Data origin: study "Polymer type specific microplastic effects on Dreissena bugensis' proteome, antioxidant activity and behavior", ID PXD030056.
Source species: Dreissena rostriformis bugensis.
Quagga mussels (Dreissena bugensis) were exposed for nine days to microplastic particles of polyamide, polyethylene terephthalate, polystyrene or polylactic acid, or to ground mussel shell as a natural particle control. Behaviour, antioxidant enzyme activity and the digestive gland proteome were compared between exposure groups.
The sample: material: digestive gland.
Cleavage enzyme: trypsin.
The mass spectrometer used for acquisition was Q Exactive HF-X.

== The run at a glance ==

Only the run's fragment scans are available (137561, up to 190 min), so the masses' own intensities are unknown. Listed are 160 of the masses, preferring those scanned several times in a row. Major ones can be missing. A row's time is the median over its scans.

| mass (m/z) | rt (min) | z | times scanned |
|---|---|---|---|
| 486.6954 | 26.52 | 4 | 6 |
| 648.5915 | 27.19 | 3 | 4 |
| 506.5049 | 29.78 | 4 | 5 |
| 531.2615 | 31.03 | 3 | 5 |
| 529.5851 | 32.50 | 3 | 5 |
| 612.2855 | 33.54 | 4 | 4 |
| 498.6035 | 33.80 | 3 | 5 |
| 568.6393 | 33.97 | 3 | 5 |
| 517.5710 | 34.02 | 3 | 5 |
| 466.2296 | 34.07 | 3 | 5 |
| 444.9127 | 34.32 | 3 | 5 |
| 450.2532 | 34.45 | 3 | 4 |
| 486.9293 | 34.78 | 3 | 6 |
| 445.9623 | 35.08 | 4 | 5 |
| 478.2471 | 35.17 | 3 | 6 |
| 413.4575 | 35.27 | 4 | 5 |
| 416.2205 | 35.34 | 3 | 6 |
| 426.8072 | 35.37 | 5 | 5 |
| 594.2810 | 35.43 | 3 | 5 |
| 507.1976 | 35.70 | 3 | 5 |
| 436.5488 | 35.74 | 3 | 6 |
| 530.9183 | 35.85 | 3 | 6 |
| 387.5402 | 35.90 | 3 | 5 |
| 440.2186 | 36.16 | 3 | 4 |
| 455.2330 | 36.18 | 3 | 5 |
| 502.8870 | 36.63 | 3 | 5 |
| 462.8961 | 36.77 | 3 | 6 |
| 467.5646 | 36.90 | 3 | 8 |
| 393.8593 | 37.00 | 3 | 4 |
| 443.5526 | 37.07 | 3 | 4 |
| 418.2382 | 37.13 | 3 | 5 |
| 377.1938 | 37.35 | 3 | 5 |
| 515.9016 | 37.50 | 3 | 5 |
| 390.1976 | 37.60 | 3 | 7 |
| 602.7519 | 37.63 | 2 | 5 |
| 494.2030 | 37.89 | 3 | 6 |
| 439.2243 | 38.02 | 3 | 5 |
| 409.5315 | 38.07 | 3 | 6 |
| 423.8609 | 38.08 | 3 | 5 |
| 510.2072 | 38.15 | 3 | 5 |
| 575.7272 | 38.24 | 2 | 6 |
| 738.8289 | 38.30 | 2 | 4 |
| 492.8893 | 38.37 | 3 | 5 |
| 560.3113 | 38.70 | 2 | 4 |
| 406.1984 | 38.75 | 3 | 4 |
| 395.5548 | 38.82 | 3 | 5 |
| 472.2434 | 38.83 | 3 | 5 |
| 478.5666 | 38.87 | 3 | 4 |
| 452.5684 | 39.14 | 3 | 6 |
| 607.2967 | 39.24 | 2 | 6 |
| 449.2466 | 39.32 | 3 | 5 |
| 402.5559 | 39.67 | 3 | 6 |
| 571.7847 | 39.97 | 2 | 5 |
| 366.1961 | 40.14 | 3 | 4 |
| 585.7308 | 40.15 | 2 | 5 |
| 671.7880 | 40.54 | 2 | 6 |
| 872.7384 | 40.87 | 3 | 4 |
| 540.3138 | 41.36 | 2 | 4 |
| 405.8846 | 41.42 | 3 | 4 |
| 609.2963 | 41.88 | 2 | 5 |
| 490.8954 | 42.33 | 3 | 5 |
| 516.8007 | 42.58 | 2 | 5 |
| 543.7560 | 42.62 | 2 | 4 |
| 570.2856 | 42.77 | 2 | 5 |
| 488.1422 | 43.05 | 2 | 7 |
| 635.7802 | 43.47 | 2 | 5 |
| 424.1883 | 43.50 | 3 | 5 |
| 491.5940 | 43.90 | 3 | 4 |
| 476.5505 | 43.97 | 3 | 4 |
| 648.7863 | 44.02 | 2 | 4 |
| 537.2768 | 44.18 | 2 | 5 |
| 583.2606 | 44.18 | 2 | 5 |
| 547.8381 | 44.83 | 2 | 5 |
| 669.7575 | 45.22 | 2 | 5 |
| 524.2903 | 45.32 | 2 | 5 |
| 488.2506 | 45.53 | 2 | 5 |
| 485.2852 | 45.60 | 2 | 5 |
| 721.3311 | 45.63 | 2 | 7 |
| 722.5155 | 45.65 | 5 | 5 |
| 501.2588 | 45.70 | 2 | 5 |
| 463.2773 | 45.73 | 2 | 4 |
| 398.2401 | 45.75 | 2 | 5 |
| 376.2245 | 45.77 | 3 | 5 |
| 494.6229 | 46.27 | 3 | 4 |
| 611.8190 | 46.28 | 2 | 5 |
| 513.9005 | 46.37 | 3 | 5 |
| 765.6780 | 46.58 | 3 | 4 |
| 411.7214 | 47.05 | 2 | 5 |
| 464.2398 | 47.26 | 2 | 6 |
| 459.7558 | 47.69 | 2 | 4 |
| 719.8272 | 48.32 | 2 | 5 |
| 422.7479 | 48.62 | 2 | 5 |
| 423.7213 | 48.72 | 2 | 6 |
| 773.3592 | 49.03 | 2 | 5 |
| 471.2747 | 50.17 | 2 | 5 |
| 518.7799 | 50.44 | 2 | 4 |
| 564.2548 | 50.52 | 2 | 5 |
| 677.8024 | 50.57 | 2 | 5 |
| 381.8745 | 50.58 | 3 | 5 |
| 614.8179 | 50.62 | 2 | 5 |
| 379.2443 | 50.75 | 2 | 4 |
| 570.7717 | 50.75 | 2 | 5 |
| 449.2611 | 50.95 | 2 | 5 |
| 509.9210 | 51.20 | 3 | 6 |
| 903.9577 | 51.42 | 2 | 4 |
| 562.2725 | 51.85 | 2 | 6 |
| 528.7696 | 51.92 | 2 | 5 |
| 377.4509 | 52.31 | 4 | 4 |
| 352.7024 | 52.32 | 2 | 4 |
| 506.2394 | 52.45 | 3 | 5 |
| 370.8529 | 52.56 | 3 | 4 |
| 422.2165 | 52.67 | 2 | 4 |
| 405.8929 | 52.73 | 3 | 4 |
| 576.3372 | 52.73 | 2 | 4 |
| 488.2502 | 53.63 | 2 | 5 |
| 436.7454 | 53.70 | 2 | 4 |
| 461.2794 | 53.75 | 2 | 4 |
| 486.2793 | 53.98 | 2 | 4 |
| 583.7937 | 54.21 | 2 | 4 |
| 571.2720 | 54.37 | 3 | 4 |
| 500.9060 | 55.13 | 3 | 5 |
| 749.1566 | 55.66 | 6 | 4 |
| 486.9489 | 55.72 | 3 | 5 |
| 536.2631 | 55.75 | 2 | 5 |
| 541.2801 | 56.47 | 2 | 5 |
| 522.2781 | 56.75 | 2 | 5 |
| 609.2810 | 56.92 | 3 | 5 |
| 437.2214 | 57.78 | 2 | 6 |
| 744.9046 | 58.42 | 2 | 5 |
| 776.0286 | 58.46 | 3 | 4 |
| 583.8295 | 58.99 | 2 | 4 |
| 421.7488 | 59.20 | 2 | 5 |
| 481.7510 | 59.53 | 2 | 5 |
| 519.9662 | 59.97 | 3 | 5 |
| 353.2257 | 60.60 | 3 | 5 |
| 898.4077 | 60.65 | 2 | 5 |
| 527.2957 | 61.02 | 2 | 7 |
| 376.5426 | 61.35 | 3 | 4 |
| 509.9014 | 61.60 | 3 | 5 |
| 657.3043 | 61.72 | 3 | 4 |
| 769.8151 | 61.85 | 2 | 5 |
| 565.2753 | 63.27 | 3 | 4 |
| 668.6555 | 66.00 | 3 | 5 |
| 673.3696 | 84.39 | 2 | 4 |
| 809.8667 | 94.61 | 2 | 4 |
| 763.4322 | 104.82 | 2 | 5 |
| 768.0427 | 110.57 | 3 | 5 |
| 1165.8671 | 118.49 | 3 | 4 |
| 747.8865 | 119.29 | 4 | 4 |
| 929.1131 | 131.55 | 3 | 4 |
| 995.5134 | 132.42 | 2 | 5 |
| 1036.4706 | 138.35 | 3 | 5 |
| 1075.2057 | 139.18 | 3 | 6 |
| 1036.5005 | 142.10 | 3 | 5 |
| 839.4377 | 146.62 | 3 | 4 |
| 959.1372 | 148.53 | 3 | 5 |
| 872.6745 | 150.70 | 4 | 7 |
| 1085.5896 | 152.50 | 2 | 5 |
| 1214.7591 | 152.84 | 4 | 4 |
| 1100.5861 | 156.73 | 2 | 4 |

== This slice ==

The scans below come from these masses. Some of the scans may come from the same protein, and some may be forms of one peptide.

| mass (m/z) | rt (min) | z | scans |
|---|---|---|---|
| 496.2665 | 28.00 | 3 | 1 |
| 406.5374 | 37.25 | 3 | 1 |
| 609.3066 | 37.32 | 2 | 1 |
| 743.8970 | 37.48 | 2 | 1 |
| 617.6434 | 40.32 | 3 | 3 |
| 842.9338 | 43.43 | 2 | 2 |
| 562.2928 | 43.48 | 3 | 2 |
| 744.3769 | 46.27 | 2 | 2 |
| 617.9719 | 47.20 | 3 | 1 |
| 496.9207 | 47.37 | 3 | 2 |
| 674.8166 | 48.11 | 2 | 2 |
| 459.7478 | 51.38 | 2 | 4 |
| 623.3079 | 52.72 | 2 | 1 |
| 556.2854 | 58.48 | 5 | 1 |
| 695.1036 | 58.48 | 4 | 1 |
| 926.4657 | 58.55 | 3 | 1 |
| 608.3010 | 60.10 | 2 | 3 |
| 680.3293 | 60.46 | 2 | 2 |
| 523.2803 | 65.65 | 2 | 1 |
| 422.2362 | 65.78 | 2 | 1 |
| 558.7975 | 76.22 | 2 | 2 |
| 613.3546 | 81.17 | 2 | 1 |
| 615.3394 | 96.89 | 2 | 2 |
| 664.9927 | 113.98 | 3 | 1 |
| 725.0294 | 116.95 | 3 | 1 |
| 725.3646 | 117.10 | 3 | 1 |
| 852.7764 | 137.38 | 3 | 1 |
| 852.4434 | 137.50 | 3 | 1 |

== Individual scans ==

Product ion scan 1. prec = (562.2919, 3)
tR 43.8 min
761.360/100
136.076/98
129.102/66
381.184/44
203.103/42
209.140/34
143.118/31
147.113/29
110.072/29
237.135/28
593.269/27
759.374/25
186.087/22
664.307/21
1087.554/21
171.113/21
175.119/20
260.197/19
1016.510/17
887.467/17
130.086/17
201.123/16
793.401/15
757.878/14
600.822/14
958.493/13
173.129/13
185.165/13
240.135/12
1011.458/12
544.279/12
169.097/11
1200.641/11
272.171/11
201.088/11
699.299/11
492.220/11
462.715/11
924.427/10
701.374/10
Annotated peaks:
143.118	a2
171.113	b2
175.119	y1
544.279	y9++
600.822	y10++
757.878	y13++
759.374	y6
793.401	y14++
887.467	y7
1016.510	y8
1087.554	y9
1200.641	y10
Candidate sequences:
1) VANAELAEKNNNLER (99%)

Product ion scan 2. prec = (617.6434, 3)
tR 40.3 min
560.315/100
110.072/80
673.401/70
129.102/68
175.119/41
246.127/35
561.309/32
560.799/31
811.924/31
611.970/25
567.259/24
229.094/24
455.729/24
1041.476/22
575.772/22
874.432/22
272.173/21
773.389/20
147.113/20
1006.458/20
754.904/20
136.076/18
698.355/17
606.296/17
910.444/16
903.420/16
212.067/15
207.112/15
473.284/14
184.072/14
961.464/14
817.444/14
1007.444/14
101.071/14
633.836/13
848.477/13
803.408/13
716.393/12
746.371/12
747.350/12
Annotated peaks:
101.071	imm Q
110.072	imm H
175.119	y1
212.067	b2-NH3
229.094	b2
473.284	y4
560.315	y5
567.259	b5-H2O
611.970	p-NH3+++
633.836	y11++
673.401	y6
698.355	y12++
754.904	y13++
803.408	y14-NH3++
811.924	y14++
1041.476	b9
Candidate sequences:
1) NNNLERENGHLSGQLR (99%)

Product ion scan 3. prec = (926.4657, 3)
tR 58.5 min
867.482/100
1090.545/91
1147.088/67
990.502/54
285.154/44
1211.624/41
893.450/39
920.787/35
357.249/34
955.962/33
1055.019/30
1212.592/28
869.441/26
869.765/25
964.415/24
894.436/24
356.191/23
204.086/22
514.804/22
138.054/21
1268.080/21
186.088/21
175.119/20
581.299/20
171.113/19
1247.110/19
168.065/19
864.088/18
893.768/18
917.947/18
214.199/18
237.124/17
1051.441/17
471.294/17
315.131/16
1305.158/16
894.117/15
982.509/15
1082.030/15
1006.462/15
Compared with scan 1, the neutral mass is about 1092.52 Da heavier. Recurring here: scan 1's b2 and y1. Moved by the same mass, divided by the ion's charge: that scan's y9++ to 1090.545 (y19++ here), y10++ to 1147.088 (y20++ here).
Annotated peaks:
171.113	b2
175.119	y1
186.088	int. AN
285.154	b3
315.131	int. NAE
356.191	b4
581.299	b6-NH3
867.482	y8
869.441	y15++
869.765	y23+++
893.450	y24+++
917.947	y16-NH3++
920.787	p-NH3+++
955.962	b17++
982.509	y9
990.502	y17++
1055.019	y18++
1082.030	y19-NH3++
1090.545	y19++
1147.088	y20++
1211.624	y21++
1247.110	y22++
Candidate sequences:
1) VANAELAEKNNNLEREN(+0.98)GHLSGQLR (90%)

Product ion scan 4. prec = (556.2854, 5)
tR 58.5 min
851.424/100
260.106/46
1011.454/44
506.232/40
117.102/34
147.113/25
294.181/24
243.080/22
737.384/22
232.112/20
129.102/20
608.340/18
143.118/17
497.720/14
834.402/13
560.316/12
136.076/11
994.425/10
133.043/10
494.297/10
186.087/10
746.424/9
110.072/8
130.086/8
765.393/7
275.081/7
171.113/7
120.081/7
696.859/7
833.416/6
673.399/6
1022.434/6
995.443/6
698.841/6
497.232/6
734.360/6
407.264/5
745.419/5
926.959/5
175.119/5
Annotated peaks:
110.072	imm H
143.118	a2
171.113	b2
175.119	y1
560.316	y5
673.399	y6
Candidate sequences:
1) VANAELAEKNNNLEREN(+0.98)GHLSGQLR (35%)

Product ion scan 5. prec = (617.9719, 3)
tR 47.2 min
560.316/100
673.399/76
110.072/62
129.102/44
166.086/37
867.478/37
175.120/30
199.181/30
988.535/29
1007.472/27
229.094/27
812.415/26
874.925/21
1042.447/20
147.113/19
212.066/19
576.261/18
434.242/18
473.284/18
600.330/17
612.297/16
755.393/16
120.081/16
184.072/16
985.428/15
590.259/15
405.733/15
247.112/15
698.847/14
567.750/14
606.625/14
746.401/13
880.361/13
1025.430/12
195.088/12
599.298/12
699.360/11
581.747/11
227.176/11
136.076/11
Compared with scan 2, this peptide measures about 0.99 Da heavier. Recurring here: scan 2's b2, y1, y4, y5 and y6. Moved by the same mass, divided by the ion's charge: scan 2's b9 to 1042.447, y12++ to 698.847, y13++ to 755.393, y14++ to 812.415.
Annotated peaks:
110.072	imm H
175.120	y1
195.088	int. GH
212.066	b2-NH3
229.094	b2
405.733	y7++
434.242	y8++
473.284	y4
560.316	y5
581.747	b10-NH3++
590.259	b10++
612.297	p-NH3+++
673.399	y6
698.847	y12++
755.393	y13++
812.415	y14++
867.478	y8
985.428	b8
1025.430	b9-NH3
1042.447	b9
Candidate sequences:
1) NNNLEREN(+0.98)GHLSGQLR (95%)

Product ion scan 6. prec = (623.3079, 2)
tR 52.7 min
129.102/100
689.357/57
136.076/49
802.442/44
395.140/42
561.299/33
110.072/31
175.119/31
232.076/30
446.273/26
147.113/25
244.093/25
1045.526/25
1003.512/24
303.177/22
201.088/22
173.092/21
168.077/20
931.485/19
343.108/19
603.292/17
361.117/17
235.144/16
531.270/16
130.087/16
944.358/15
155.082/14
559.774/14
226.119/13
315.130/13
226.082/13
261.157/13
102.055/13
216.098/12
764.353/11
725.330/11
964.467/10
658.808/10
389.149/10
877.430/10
Annotated peaks:
102.055	imm E
173.092	a2
175.119	y1
201.088	b2
315.130	b3
446.273	y4
561.299	y5
689.357	y6
802.442	y7
931.485	y8
1045.526	y9
Candidate sequences:
1) AENELQDATVR (99%)

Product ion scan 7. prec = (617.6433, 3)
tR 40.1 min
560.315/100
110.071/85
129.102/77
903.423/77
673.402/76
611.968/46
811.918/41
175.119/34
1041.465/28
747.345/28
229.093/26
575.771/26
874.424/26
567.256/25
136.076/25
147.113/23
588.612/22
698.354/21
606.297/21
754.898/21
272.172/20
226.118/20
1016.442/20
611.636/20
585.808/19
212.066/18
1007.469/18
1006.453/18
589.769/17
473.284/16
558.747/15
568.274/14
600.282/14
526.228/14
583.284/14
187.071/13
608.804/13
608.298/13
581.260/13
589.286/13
Same precursor as scan 2 and at about the same time. Recurring here: scan 2's b9, y1, y4, y5, y6, y12++, y13++ and y14++.
Annotated peaks:
110.071	imm H
175.119	y1
212.066	b2-NH3
229.093	b2
473.284	y4
560.315	y5
567.256	b5-H2O
581.260	b10-NH3++
589.769	b10++
611.636	p-H2O+++
611.968	p-NH3+++
673.402	y6
698.354	y12++
754.898	y13++
811.918	y14++
1041.465	b9
Candidate sequences:
1) NNNLERENGHLSGQLR (99%)

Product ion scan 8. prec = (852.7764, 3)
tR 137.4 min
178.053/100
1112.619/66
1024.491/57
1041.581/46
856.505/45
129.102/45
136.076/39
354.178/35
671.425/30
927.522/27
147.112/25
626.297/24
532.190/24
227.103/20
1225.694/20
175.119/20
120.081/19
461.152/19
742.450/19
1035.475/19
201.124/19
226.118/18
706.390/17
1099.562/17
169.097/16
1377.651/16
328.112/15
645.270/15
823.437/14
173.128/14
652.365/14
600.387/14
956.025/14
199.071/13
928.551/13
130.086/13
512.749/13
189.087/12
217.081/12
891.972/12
Annotated peaks:
175.119	y1
189.087	a2
199.071	b2-H2O
217.081	b2
328.112	b3-H2O
461.152	b4
532.190	b5
600.387	y5
645.270	b6
671.425	y6
742.450	y7
856.505	y8
891.972	y17++
927.522	y9
956.025	y18++
1041.581	y10
1112.619	y11
1225.694	y12
Candidate sequences:
1) DTEDALKDAENKLANANAALQALR via the M+1 peak (99%)

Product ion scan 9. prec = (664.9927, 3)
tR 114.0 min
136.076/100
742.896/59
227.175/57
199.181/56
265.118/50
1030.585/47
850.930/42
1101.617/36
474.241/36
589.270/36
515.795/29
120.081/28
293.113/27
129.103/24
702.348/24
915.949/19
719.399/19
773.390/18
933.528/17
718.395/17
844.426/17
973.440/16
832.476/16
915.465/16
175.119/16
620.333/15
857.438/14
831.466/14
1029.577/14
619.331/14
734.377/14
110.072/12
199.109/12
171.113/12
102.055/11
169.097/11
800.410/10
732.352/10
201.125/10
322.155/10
Annotated peaks:
102.055	imm E
136.076	imm Y
175.119	y1
265.118	a2
293.113	b2
474.241	y4
589.270	y5
702.348	y6
734.377	y13-NH3++
742.896	y13++
773.390	y7
800.410	y14++
844.426	y8
850.930	y15++
Candidate sequences:
1) YETDIRELEAALDNANR (99%)

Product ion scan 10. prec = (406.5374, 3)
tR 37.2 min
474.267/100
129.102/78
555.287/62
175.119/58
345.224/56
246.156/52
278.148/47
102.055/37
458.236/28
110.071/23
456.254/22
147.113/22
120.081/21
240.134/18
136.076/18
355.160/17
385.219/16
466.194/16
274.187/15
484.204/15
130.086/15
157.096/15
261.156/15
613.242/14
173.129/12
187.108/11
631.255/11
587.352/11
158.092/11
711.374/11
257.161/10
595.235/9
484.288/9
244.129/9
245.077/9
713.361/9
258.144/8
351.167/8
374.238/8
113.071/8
Annotated peaks:
102.055	a1
158.092	y1-NH3
175.119	y1
240.134	b2-H2O
244.129	int. KD
245.077	int. DE
257.161	y2-NH3
258.144	b2
274.187	y2
345.224	y3
355.160	b3-H2O
456.254	y4-H2O
474.267	y4
484.204	b4-H2O
587.352	y5
613.242	b5-H2O
631.255	b5
Candidate sequences:
1) EKDEEIEAVR (99%)

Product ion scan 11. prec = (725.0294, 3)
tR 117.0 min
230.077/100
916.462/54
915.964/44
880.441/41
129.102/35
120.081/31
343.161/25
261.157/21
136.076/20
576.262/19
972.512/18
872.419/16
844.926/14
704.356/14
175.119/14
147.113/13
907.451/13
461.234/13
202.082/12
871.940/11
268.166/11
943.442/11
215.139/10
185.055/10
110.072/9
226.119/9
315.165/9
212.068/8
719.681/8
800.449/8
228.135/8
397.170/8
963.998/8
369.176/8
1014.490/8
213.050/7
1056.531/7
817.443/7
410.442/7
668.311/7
Annotated peaks:
129.102	y1-H2O
147.113	y1
202.082	a2
212.068	b2-H2O
213.050	b2-NH3
228.135	int. NL
230.077	b2
261.157	y2
315.165	a3
343.161	b3
397.170	b4-NH3
461.234	y4
576.262	y5
704.356	y6
817.443	y7
844.926	y15++
871.940	y16-NH3++
880.441	y16++
907.451	y17-NH3++
915.964	y17++
916.462	y17++ isotope
963.998	y18-NH3++
972.512	y18++
Candidate sequences:
1) DNLAAALRDTEDALKDAENK (99%)

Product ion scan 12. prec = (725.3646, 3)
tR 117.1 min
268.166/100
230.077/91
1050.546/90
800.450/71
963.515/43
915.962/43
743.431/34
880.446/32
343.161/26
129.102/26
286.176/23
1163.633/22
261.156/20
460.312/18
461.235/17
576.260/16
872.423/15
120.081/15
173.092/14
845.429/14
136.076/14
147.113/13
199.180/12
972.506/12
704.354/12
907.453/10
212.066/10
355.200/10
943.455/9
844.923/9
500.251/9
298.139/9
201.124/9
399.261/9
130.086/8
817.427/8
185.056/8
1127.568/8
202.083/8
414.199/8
Annotated peaks:
129.102	y1-H2O
130.086	y1-NH3
147.113	y1
202.083	a2
212.066	b2-H2O
230.077	b2
261.156	y2
343.161	b3
414.199	b4
461.235	y4
576.260	y5
704.354	y6
844.923	y15++
845.429	y15++ isotope
880.446	y16++
907.453	y17-NH3++
915.962	y17++
972.506	y18++
Candidate sequences:
1) DNLAAALRDTEDALKDAENK via the M+1 peak (99%)

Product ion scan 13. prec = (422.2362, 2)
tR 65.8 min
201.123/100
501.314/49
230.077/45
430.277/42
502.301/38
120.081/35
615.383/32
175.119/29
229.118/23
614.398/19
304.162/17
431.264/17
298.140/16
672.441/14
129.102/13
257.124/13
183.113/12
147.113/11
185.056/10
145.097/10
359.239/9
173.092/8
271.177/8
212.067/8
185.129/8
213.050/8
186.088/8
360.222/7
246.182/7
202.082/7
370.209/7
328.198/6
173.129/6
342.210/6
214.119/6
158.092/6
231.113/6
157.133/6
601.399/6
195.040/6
Annotated peaks:
158.092	y1-NH3
175.119	y1
202.082	a2
212.067	b2-H2O
213.050	b2-NH3
214.119	int. AAA
230.077	b2
271.177	y2-NH3
342.210	y3-NH3
359.239	y3
370.209	int. NLAA
430.277	y4
501.314	y5
614.398	y6
Candidate sequences:
1) DNLAAALR (99%)

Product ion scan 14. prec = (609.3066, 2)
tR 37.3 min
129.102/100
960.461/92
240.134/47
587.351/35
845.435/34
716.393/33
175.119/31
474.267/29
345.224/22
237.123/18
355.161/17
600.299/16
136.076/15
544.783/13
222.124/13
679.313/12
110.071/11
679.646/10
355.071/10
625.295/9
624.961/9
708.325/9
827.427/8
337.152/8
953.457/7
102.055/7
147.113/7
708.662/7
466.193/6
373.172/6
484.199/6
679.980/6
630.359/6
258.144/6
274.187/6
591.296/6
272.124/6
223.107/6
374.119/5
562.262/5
Same neutral mass as scan 10, at another charge and at about the same time. Recurring here: that scan's b2, y1, y2, y3, y4 and y5.
Annotated peaks:
102.055	a1
175.119	y1
240.134	b2-H2O
258.144	b2
274.187	y2
345.224	y3
355.161	b3-H2O
373.172	b3
374.119	int. DEE
474.267	y4
484.199	b4-H2O
544.783	y9++
587.351	y5
600.299	p-H2O++
716.393	y6
827.427	y7-H2O
845.435	y7
960.461	y8
Candidate sequences:
1) EKDEEIEAVR (99%)

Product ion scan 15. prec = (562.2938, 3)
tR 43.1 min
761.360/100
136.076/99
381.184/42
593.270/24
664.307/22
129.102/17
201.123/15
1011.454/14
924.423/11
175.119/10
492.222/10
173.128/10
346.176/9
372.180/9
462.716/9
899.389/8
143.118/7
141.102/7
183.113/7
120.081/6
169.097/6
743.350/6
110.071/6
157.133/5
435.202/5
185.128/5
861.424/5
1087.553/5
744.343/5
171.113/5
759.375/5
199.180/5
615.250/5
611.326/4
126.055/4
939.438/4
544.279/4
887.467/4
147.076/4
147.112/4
Same precursor as scan 1. The peaks in common include scan 1's b2, y1, y6, y7, y9 and y9++.
Annotated peaks:
143.118	a2
171.113	b2
175.119	y1
544.279	y9++
759.375	y6
887.467	y7
1087.553	y9
Candidate sequences:
1) VANAELAEKNNNLER (90%)

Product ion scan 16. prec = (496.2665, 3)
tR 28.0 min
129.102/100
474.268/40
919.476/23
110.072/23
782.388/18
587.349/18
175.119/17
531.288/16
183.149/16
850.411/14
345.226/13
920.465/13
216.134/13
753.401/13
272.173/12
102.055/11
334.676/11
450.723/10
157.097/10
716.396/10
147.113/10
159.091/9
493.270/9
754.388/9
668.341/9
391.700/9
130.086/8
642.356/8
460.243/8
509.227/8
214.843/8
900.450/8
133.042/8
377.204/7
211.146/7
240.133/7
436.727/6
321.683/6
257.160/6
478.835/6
Relative to scan 14, the neutral mass is about 269.18 Da heavier. The peaks in common include scan 14's y1, y3, y4, y5 and y6. Shifted by that mass: that scan's b3 to 642.356 (b5 here).
Annotated peaks:
102.055	imm E
175.119	y1
257.160	y2-NH3
321.683	b5++
345.226	y3
377.204	b6-H2O++
450.723	b7++
474.268	y4
587.349	y5
642.356	b5
716.396	y6
753.401	b6-H2O
754.388	b6-NH3
900.450	b7
Candidate sequences:
1) LREKDEEIEAVR (99%)

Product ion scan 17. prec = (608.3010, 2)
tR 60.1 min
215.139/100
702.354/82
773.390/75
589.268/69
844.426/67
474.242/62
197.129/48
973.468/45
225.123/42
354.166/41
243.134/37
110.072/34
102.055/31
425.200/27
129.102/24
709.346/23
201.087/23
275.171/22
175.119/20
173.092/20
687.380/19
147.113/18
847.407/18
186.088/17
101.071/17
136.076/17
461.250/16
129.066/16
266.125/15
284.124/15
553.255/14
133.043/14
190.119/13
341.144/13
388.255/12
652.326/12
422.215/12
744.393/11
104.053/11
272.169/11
Relative to scan 9, this peptide measures about 777.37 Da lighter. Shared peaks include scan 9's y1, y4, y5, y6, y7 and y8.
Annotated peaks:
102.055	a1
173.092	int. EA-CO
175.119	y1
186.088	int. NA
201.087	int. EA
215.139	a2
225.123	b2-H2O
243.134	b2
354.166	b3-H2O
425.200	b4-H2O
474.242	y4
589.268	y5
702.354	y6
773.390	y7
844.426	y8
973.468	y9
Candidate sequences:
1) ELEAALDNANR (99%)

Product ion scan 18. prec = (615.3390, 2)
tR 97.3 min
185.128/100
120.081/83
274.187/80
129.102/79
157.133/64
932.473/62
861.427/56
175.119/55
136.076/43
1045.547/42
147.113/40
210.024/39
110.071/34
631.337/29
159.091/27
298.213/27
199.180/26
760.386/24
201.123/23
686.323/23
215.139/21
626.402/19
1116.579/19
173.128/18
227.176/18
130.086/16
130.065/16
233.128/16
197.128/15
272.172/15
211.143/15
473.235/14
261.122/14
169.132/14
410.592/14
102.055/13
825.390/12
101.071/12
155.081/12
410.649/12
Annotated peaks:
102.055	imm E
157.133	a2
175.119	y1
185.128	b2
274.187	y2
298.213	b3
631.337	y5
760.386	y6
861.427	y7
932.473	y8
1045.547	y9
1116.579	y10
Candidate sequences:
1) IALATELEDVR (99%)

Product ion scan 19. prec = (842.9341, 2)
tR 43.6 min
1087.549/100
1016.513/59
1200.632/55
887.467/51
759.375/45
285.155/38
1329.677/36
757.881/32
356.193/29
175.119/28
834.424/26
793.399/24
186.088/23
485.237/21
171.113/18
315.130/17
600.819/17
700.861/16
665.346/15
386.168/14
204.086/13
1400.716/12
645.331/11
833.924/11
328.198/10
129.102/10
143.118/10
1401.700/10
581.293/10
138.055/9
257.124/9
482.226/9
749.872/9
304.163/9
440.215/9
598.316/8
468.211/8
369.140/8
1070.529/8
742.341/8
Same neutral mass as scan 1, at another charge and at about the same time. The peaks in common include scan 1's y6, y7, y8, y9, y10, y10++, y13++ and y14++.
Annotated peaks:
143.118	a2
171.113	b2
175.119	y1
186.088	int. AN
257.124	int. ANA
285.155	b3
304.163	y2
315.130	int. NAE
328.198	a4
356.193	b4
386.168	int. ANAE
468.211	b5-NH3
485.237	b5
581.293	b6-NH3
598.316	b6
600.819	y10++
645.331	y5
665.346	y11++
700.861	y12++
742.341	y6-NH3
757.881	y13++
759.375	y6
793.399	y14++
833.924	p-H2O++
834.424	p-NH3++
887.467	y7
1016.513	y8
1070.529	y9-NH3
1087.549	y9
1200.632	y10
1329.677	y11
1400.716	y12
Candidate sequences:
1) VANAELAEKNNNLER (99%)

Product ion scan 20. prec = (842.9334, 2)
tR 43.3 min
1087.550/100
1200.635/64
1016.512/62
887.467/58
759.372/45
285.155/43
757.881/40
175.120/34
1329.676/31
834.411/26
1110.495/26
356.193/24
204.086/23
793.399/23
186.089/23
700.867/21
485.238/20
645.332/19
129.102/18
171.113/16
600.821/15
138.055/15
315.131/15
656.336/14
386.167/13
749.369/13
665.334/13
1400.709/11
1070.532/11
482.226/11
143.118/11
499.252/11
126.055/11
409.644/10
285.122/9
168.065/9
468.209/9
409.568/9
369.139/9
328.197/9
The same precursor as scan 19 and at about the same time. Shared peaks include that scan's y9, y10, y10++, y11, y12, y12++, y13++ and y14++.
Annotated peaks:
143.118	a2
171.113	b2
175.120	y1
186.089	int. AN
285.155	b3
315.131	int. NAE
328.197	a4
356.193	b4
386.167	int. ANAE
468.209	b5-NH3
485.238	b5
600.821	y10++
645.332	y5
656.336	y11-H2O++
700.867	y12++
749.369	y13-NH3++
757.881	y13++
759.372	y6
793.399	y14++
887.467	y7
1016.512	y8
1070.532	y9-NH3
1087.550	y9
1200.635	y10
1329.676	y11
1400.709	y12
Candidate sequences:
1) VANAELAEKNNNLER (99%)

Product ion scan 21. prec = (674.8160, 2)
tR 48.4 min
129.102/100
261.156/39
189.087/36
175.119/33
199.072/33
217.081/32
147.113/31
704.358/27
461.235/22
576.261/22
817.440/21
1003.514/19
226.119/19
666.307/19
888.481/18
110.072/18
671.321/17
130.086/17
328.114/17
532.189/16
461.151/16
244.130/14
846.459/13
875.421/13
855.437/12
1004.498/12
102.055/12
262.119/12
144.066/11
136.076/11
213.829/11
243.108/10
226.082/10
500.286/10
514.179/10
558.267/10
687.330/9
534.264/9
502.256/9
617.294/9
Against scan 11, this peptide measures about 824.45 Da lighter. The peaks in common include that scan's y1, y2, y4, y5, y6 and y7.
Annotated peaks:
102.055	imm E
129.102	y1-H2O
130.086	y1-NH3
147.113	y1
189.087	a2
199.072	b2-H2O
217.081	b2
244.130	y2-NH3
261.156	y2
328.114	b3-H2O
461.151	b4
461.235	y4
502.256	y9++
514.179	b5-H2O
532.189	b5
558.267	y10-NH3++
576.261	y5
666.307	p-NH3++
687.330	y6-NH3
704.358	y6
817.440	y7
888.481	y8
1003.514	y9
Candidate sequences:
1) DTEDALKDAENK (99%)

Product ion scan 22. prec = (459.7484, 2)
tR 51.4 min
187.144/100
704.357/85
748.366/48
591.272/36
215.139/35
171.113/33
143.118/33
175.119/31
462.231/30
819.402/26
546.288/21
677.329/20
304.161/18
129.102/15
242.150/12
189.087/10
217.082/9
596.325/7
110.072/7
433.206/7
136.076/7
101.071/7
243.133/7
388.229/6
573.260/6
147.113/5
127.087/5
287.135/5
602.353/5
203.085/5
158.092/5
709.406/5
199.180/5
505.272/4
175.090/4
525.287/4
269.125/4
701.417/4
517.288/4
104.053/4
Annotated peaks:
158.092	y1-NH3
175.119	y1
187.144	a2
189.087	int. ES-CO
215.139	b2
217.082	int. ES
243.133	int. LE
287.135	y2-NH3
304.161	y2
462.231	y4
573.260	y5-H2O
591.272	y5
704.357	y6
Candidate sequences:
1) TLLESAER (99%)
Probable second peptide in the scan: VAAMLEER, 2+, precursor 459.74. Ions: b2 171.113, b3 242.150, y3 433.206, y4 546.288, y5 677.329, y6 748.366, y7 819.402

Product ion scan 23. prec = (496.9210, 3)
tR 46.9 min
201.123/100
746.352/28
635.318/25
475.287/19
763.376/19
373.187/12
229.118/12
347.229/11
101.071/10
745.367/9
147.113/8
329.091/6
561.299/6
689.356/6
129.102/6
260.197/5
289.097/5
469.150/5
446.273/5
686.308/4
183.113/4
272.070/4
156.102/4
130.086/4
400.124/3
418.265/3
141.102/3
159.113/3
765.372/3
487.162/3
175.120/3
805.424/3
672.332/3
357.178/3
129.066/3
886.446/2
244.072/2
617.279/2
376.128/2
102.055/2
Annotated peaks:
101.071	imm Q
102.055	imm E
175.120	y1
446.273	y4
561.299	y5
672.332	y6-NH3
686.308	b6
689.356	y6
Candidate sequences:
1) KNAENELQDATVR via the M+1 peak (90%)

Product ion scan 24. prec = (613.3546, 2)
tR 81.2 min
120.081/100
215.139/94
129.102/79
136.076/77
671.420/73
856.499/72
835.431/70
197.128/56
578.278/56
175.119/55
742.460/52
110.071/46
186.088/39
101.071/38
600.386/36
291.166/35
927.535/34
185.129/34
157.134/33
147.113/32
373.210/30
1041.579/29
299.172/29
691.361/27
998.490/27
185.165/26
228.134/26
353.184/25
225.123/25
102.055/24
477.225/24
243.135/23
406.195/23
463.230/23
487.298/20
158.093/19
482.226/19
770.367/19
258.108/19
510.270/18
Annotated peaks:
101.071	imm Q
157.134	a2
158.093	y1-NH3
175.119	y1
185.129	b2
299.172	b3
353.184	b4-NH3
487.298	y4
600.386	y5
671.420	y6
742.460	y7
856.499	y8
927.535	y9
1041.579	y10
Candidate sequences:
1) LANANAALQALR (99%)

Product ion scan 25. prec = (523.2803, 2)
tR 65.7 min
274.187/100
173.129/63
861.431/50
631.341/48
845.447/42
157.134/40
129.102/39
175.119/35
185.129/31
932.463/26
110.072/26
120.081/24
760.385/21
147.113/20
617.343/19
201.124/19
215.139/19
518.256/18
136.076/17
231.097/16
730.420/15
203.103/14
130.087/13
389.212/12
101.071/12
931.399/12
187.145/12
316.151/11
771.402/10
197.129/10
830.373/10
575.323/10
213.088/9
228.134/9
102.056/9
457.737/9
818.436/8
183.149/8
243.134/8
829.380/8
Relative to scan 18, the neutral mass is about 184.12 Da lighter. Shared peaks include that scan's b2, y1, y2, y5, y6, y7 and y8.
Annotated peaks:
102.056	imm E
157.134	a2
175.119	y1
185.129	b2
203.103	int. TE-CO
213.088	int. TE-H2O
215.139	int. EL-CO
231.097	int. TE
243.134	int. EL
274.187	y2
389.212	y3
457.737	y8-H2O++
518.256	y4
631.341	y5
760.385	y6
861.431	y7
932.463	y8
Candidate sequences:
1) LATELEDVR (99%)

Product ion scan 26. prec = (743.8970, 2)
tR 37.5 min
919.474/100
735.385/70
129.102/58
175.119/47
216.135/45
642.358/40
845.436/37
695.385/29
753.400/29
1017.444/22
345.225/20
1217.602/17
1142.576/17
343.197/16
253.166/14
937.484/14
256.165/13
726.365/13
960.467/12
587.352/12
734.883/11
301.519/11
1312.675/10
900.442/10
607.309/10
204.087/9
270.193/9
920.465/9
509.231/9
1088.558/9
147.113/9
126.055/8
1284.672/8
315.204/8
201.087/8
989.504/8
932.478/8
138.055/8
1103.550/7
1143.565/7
Same neutral mass as scan 16, in a different charge state, but 9 min later. Shared peaks include that scan's b5, b7, y1, y3 and y5.
Annotated peaks:
175.119	y1
201.087	int. EA
253.166	b2-NH3
270.193	b2
345.225	y3
587.352	y5
607.309	b10++
642.358	b5
735.385	p-NH3++
845.436	y7
900.442	b7
960.467	y8
1088.558	y9
1142.576	b9
1217.602	y10
1312.675	b11
Candidate sequences:
1) LREKDEEIEAVR (99%)

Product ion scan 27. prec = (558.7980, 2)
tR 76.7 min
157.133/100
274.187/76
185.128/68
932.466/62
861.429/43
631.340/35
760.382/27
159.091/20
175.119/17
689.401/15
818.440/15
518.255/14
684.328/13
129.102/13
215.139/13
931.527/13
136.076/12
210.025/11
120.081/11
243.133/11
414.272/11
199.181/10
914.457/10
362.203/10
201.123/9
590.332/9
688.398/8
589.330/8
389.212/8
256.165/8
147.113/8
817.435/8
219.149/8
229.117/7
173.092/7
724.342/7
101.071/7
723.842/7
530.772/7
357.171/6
Against scan 25, the neutral mass is about 71.04 Da heavier. The peaks in common include scan 25's y1, y2, y3, y4, y5, y6, y7 and y8. Moved by the same mass: scan 25's b2 to 256.165 (b3 here).
Annotated peaks:
157.133	a2
173.092	int. AT
175.119	y1
185.128	b2
215.139	int. EL-CO
243.133	int. EL
256.165	b3
274.187	y2
389.212	y3
518.255	y4
631.340	y5
760.382	y6
861.429	y7
914.457	y8-H2O
932.466	y8
Candidate sequences:
1) ALATELEDVR (99%)

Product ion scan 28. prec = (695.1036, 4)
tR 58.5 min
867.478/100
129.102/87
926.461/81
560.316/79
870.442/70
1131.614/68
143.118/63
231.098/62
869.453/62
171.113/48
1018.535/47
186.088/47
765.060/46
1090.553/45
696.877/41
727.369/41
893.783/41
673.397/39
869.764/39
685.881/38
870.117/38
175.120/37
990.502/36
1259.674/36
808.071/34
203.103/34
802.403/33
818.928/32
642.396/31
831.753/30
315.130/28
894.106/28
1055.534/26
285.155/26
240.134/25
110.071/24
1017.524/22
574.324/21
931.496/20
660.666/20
The same neutral mass as scan 3, at another charge and at about the same time. Recurring here: that scan's b2, b3, y1, y8, y17++, y19++ and y23+++.
Annotated peaks:
110.071	imm H
143.118	a2
171.113	b2
175.120	y1
186.088	int. AN
285.155	b3
315.130	int. NAE
560.316	y5
660.666	y17+++
673.397	y6
727.369	y19+++
765.060	y20+++
808.071	y21+++
831.753	y22+++
867.478	y8
869.764	y23+++
926.461	y16++
990.502	y17++
1090.553	y19++
Candidate sequences:
1) VANAELAEKNNNLEREN(+0.98)GHLSGQLR (60%)
2) VANAELAEKN(+0.98)NNLERENGHLSGQLR (10%)
3) VANAELAEKNN(+0.98)NLERENGHLSGQLR (10%)
4) VANAELAEKNNN(+0.98)LERENGHLSGQLR (5%)

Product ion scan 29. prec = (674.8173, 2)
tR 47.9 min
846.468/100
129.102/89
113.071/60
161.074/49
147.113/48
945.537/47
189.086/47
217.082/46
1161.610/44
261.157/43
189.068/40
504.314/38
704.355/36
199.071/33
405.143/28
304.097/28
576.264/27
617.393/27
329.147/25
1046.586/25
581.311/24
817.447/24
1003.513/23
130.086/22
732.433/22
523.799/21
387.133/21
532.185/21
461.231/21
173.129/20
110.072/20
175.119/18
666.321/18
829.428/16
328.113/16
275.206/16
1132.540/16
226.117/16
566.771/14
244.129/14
Same precursor as scan 21. The peaks in common include that scan's b5, y1, y2, y4, y5, y6, y7 and y9.
Annotated peaks:
129.102	y1-H2O
130.086	y1-NH3
147.113	y1
189.086	a2
199.071	b2-H2O
217.082	b2
244.129	y2-NH3
261.157	y2
328.113	b3-H2O
461.231	y4
532.185	b5
566.771	y10++
576.264	y5
704.355	y6
817.447	y7
1003.513	y9
1132.540	y10
Candidate sequences:
1) DTEDALKDAENK (99%)
Probable second peptide in the scan: GMDTVNDITQKK, 2+, precursor 675.34. Ions: b2 189.068, y2 275.206, b3 304.097, b4 405.143, y4 504.314, y5 617.393, y7 846.468, y8 945.537, y9 1046.586, y10 1161.610

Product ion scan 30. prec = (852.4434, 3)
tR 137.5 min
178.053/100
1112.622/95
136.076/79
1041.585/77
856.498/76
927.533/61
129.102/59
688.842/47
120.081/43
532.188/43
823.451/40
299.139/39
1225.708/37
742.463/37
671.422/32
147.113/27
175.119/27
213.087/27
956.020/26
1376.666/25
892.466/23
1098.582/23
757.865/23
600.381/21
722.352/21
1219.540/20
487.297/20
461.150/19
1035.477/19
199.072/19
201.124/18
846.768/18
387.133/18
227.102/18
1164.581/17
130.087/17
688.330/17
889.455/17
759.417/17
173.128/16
Compared with scan 24, this peptide measures about 1329.61 Da heavier. The peaks in common include scan 24's y1, y4, y5, y6, y7, y8, y9 and y10.
Annotated peaks:
175.119	y1
199.072	b2-H2O
461.150	b4
487.297	y4
532.188	b5
600.381	y5
671.422	y6
722.352	b13++
742.463	y7
757.865	b14++
846.768	p-NH3+++
856.498	y8
927.533	y9
956.020	y18++
1041.585	y10
1112.622	y11
1225.708	y12
Candidate sequences:
1) DTEDALKDAENKLANANAALQALR (99%)

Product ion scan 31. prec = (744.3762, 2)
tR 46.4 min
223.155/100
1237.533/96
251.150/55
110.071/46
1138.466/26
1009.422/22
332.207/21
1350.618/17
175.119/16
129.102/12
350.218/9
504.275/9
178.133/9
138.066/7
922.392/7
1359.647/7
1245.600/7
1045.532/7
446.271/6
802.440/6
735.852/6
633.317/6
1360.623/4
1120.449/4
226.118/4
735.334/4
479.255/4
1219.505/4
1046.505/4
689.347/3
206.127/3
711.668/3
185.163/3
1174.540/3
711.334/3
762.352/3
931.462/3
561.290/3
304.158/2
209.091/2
Relative to scan 6, this peptide measures about 242.14 Da heavier. The peaks in common include scan 6's y1, y4, y5, y6, y7 and y9.
Annotated peaks:
175.119	y1
226.118	b2-NH3
446.271	y4
561.290	y5
689.347	y6
735.852	p-NH3++
802.440	y7
1045.532	y9
1245.600	y11
1359.647	y12
Candidate sequences:
1) KNAENELQDATVR (90%)
Probable second peptide in the scan: HIVESC(+57.02)EESLER, 2+, precursor 744.34. Ions: b2 251.150, y2 304.158, b3 350.218, y4 504.275, y5 633.317, y7 922.392, y8 1009.422, y9 1138.466, y10 1237.533, y11 1350.618

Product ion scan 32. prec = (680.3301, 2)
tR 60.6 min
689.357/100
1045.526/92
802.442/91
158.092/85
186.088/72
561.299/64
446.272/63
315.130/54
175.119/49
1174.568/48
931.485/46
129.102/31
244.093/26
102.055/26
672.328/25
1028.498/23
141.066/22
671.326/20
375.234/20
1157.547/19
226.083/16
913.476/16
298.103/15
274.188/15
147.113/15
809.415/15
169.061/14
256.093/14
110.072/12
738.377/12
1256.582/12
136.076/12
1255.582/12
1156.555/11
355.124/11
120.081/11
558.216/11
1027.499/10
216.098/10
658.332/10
Compared with scan 6, the neutral mass is about 114.04 Da heavier. Recurring here: that scan's y1, y4, y5, y6, y7, y8 and y9. Shifted by that mass: scan 6's b2 to 315.130 (b3 here).
Annotated peaks:
102.055	imm E
158.092	a2
169.061	b2-NH3
175.119	y1
186.088	b2
216.098	int. EN-CO
226.083	int. EN-H2O
244.093	int. EN
274.188	y2
298.103	b3-NH3
315.130	b3
375.234	y3
446.272	y4
558.216	b5
561.299	y5
671.326	p-H2O++
672.328	y6-NH3
689.357	y6
802.442	y7
913.476	y8-H2O
931.485	y8
1028.498	y9-NH3
1045.526	y9
1156.555	y10-H2O
1157.547	y10-NH3
1174.568	y10
Candidate sequences:
1) NAENELQDATVR (99%)

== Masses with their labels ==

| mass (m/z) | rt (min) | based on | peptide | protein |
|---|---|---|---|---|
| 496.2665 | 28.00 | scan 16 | LREKDEEIEAVR | Paramyosin (A0A9D4QQI0) |
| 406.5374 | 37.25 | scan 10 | EKDEEIEAVR | Paramyosin (A0A9D4QQI0) |
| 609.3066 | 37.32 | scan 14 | EKDEEIEAVR | Paramyosin (A0A9D4QQI0) |
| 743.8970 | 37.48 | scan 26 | LREKDEEIEAVR | Paramyosin (A0A9D4QQI0) |
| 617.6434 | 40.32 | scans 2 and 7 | NNNLERENGHLSGQLR | Paramyosin (A0A9D4QQI0) |
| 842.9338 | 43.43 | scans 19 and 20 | VANAELAEKNNNLER | Paramyosin (A0A9D4QQI0) |
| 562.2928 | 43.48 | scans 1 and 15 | VANAELAEKNNNLER | Paramyosin (A0A9D4QQI0) |
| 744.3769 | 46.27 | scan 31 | KNAENELQDATVR | Paramyosin (A0A9D4QQI0) |
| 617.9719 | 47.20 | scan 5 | NNNLEREN(+0.98)GHLSGQLR | Paramyosin (A0A9D4QQI0) |
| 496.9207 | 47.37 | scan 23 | KNAENELQDATVR via the M+1 peak | Paramyosin (A0A9D4QQI0) |
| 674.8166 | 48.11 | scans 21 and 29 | DTEDALKDAENK | Paramyosin (A0A9D4QQI0) |
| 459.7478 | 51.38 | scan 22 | TLLESAER | Paramyosin (A0A9D4QQI0) |
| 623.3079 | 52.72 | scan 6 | AENELQDATVR | Paramyosin (A0A9D4QQI0) |
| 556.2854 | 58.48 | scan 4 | VANAELAEKNNNLEREN(+0.98)GHLSGQLR (only a guess) | Paramyosin (A0A9D4QQI0), if the peptide is right |
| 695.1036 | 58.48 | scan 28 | VANAELAEKNNNLEREN(+0.98)GHLSGQLR (site uncertain) | Paramyosin (A0A9D4QQI0) |
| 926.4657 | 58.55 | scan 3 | VANAELAEKNNNLEREN(+0.98)GHLSGQLR | Paramyosin (A0A9D4QQI0) |
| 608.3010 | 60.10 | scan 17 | ELEAALDNANR | Paramyosin (A0A9D4QQI0) |
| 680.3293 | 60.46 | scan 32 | NAENELQDATVR | Paramyosin (A0A9D4QQI0) |
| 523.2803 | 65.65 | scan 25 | LATELEDVR | Paramyosin (A0A9D4QQI0) |
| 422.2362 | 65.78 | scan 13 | DNLAAALR | Paramyosin (A0A9D4QQI0) |
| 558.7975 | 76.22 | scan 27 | ALATELEDVR | Paramyosin (A0A9D4QQI0) |
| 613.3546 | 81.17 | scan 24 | LANANAALQALR | Paramyosin (A0A9D4QQI0) |
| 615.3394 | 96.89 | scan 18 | IALATELEDVR | Paramyosin (A0A9D4QQI0) |
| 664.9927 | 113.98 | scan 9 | YETDIRELEAALDNANR | Paramyosin (A0A9D4QQI0) |
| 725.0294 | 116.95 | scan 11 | DNLAAALRDTEDALKDAENK | Paramyosin (A0A9D4QQI0) |
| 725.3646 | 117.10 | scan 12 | DNLAAALRDTEDALKDAENK via the M+1 peak | Paramyosin (A0A9D4QQI0) |
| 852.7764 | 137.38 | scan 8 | DTEDALKDAENKLANANAALQALR via the M+1 peak | Paramyosin (A0A9D4QQI0) |
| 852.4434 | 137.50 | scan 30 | DTEDALKDAENKLANANAALQALR | Paramyosin (A0A9D4QQI0) |

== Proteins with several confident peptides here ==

- Scans 1, 2, 3, 5, 6, 7, 8, 9, 10, 11, 12, 13, 14, 15, 16, 17, 18, 19, 20, 21, 22, 23, 24, 25, 26, 27, 28, 29, 30, 31 and 32: 19 peptides of Paramyosin (DPMN_112278, A0A9D4QQI0, Dreissena polymorpha). These scans cover residues 408-432, 460-491, 498-509, 541-557, 602-620 and 623-635 of its 868 residues. Scan 4 may belong here too.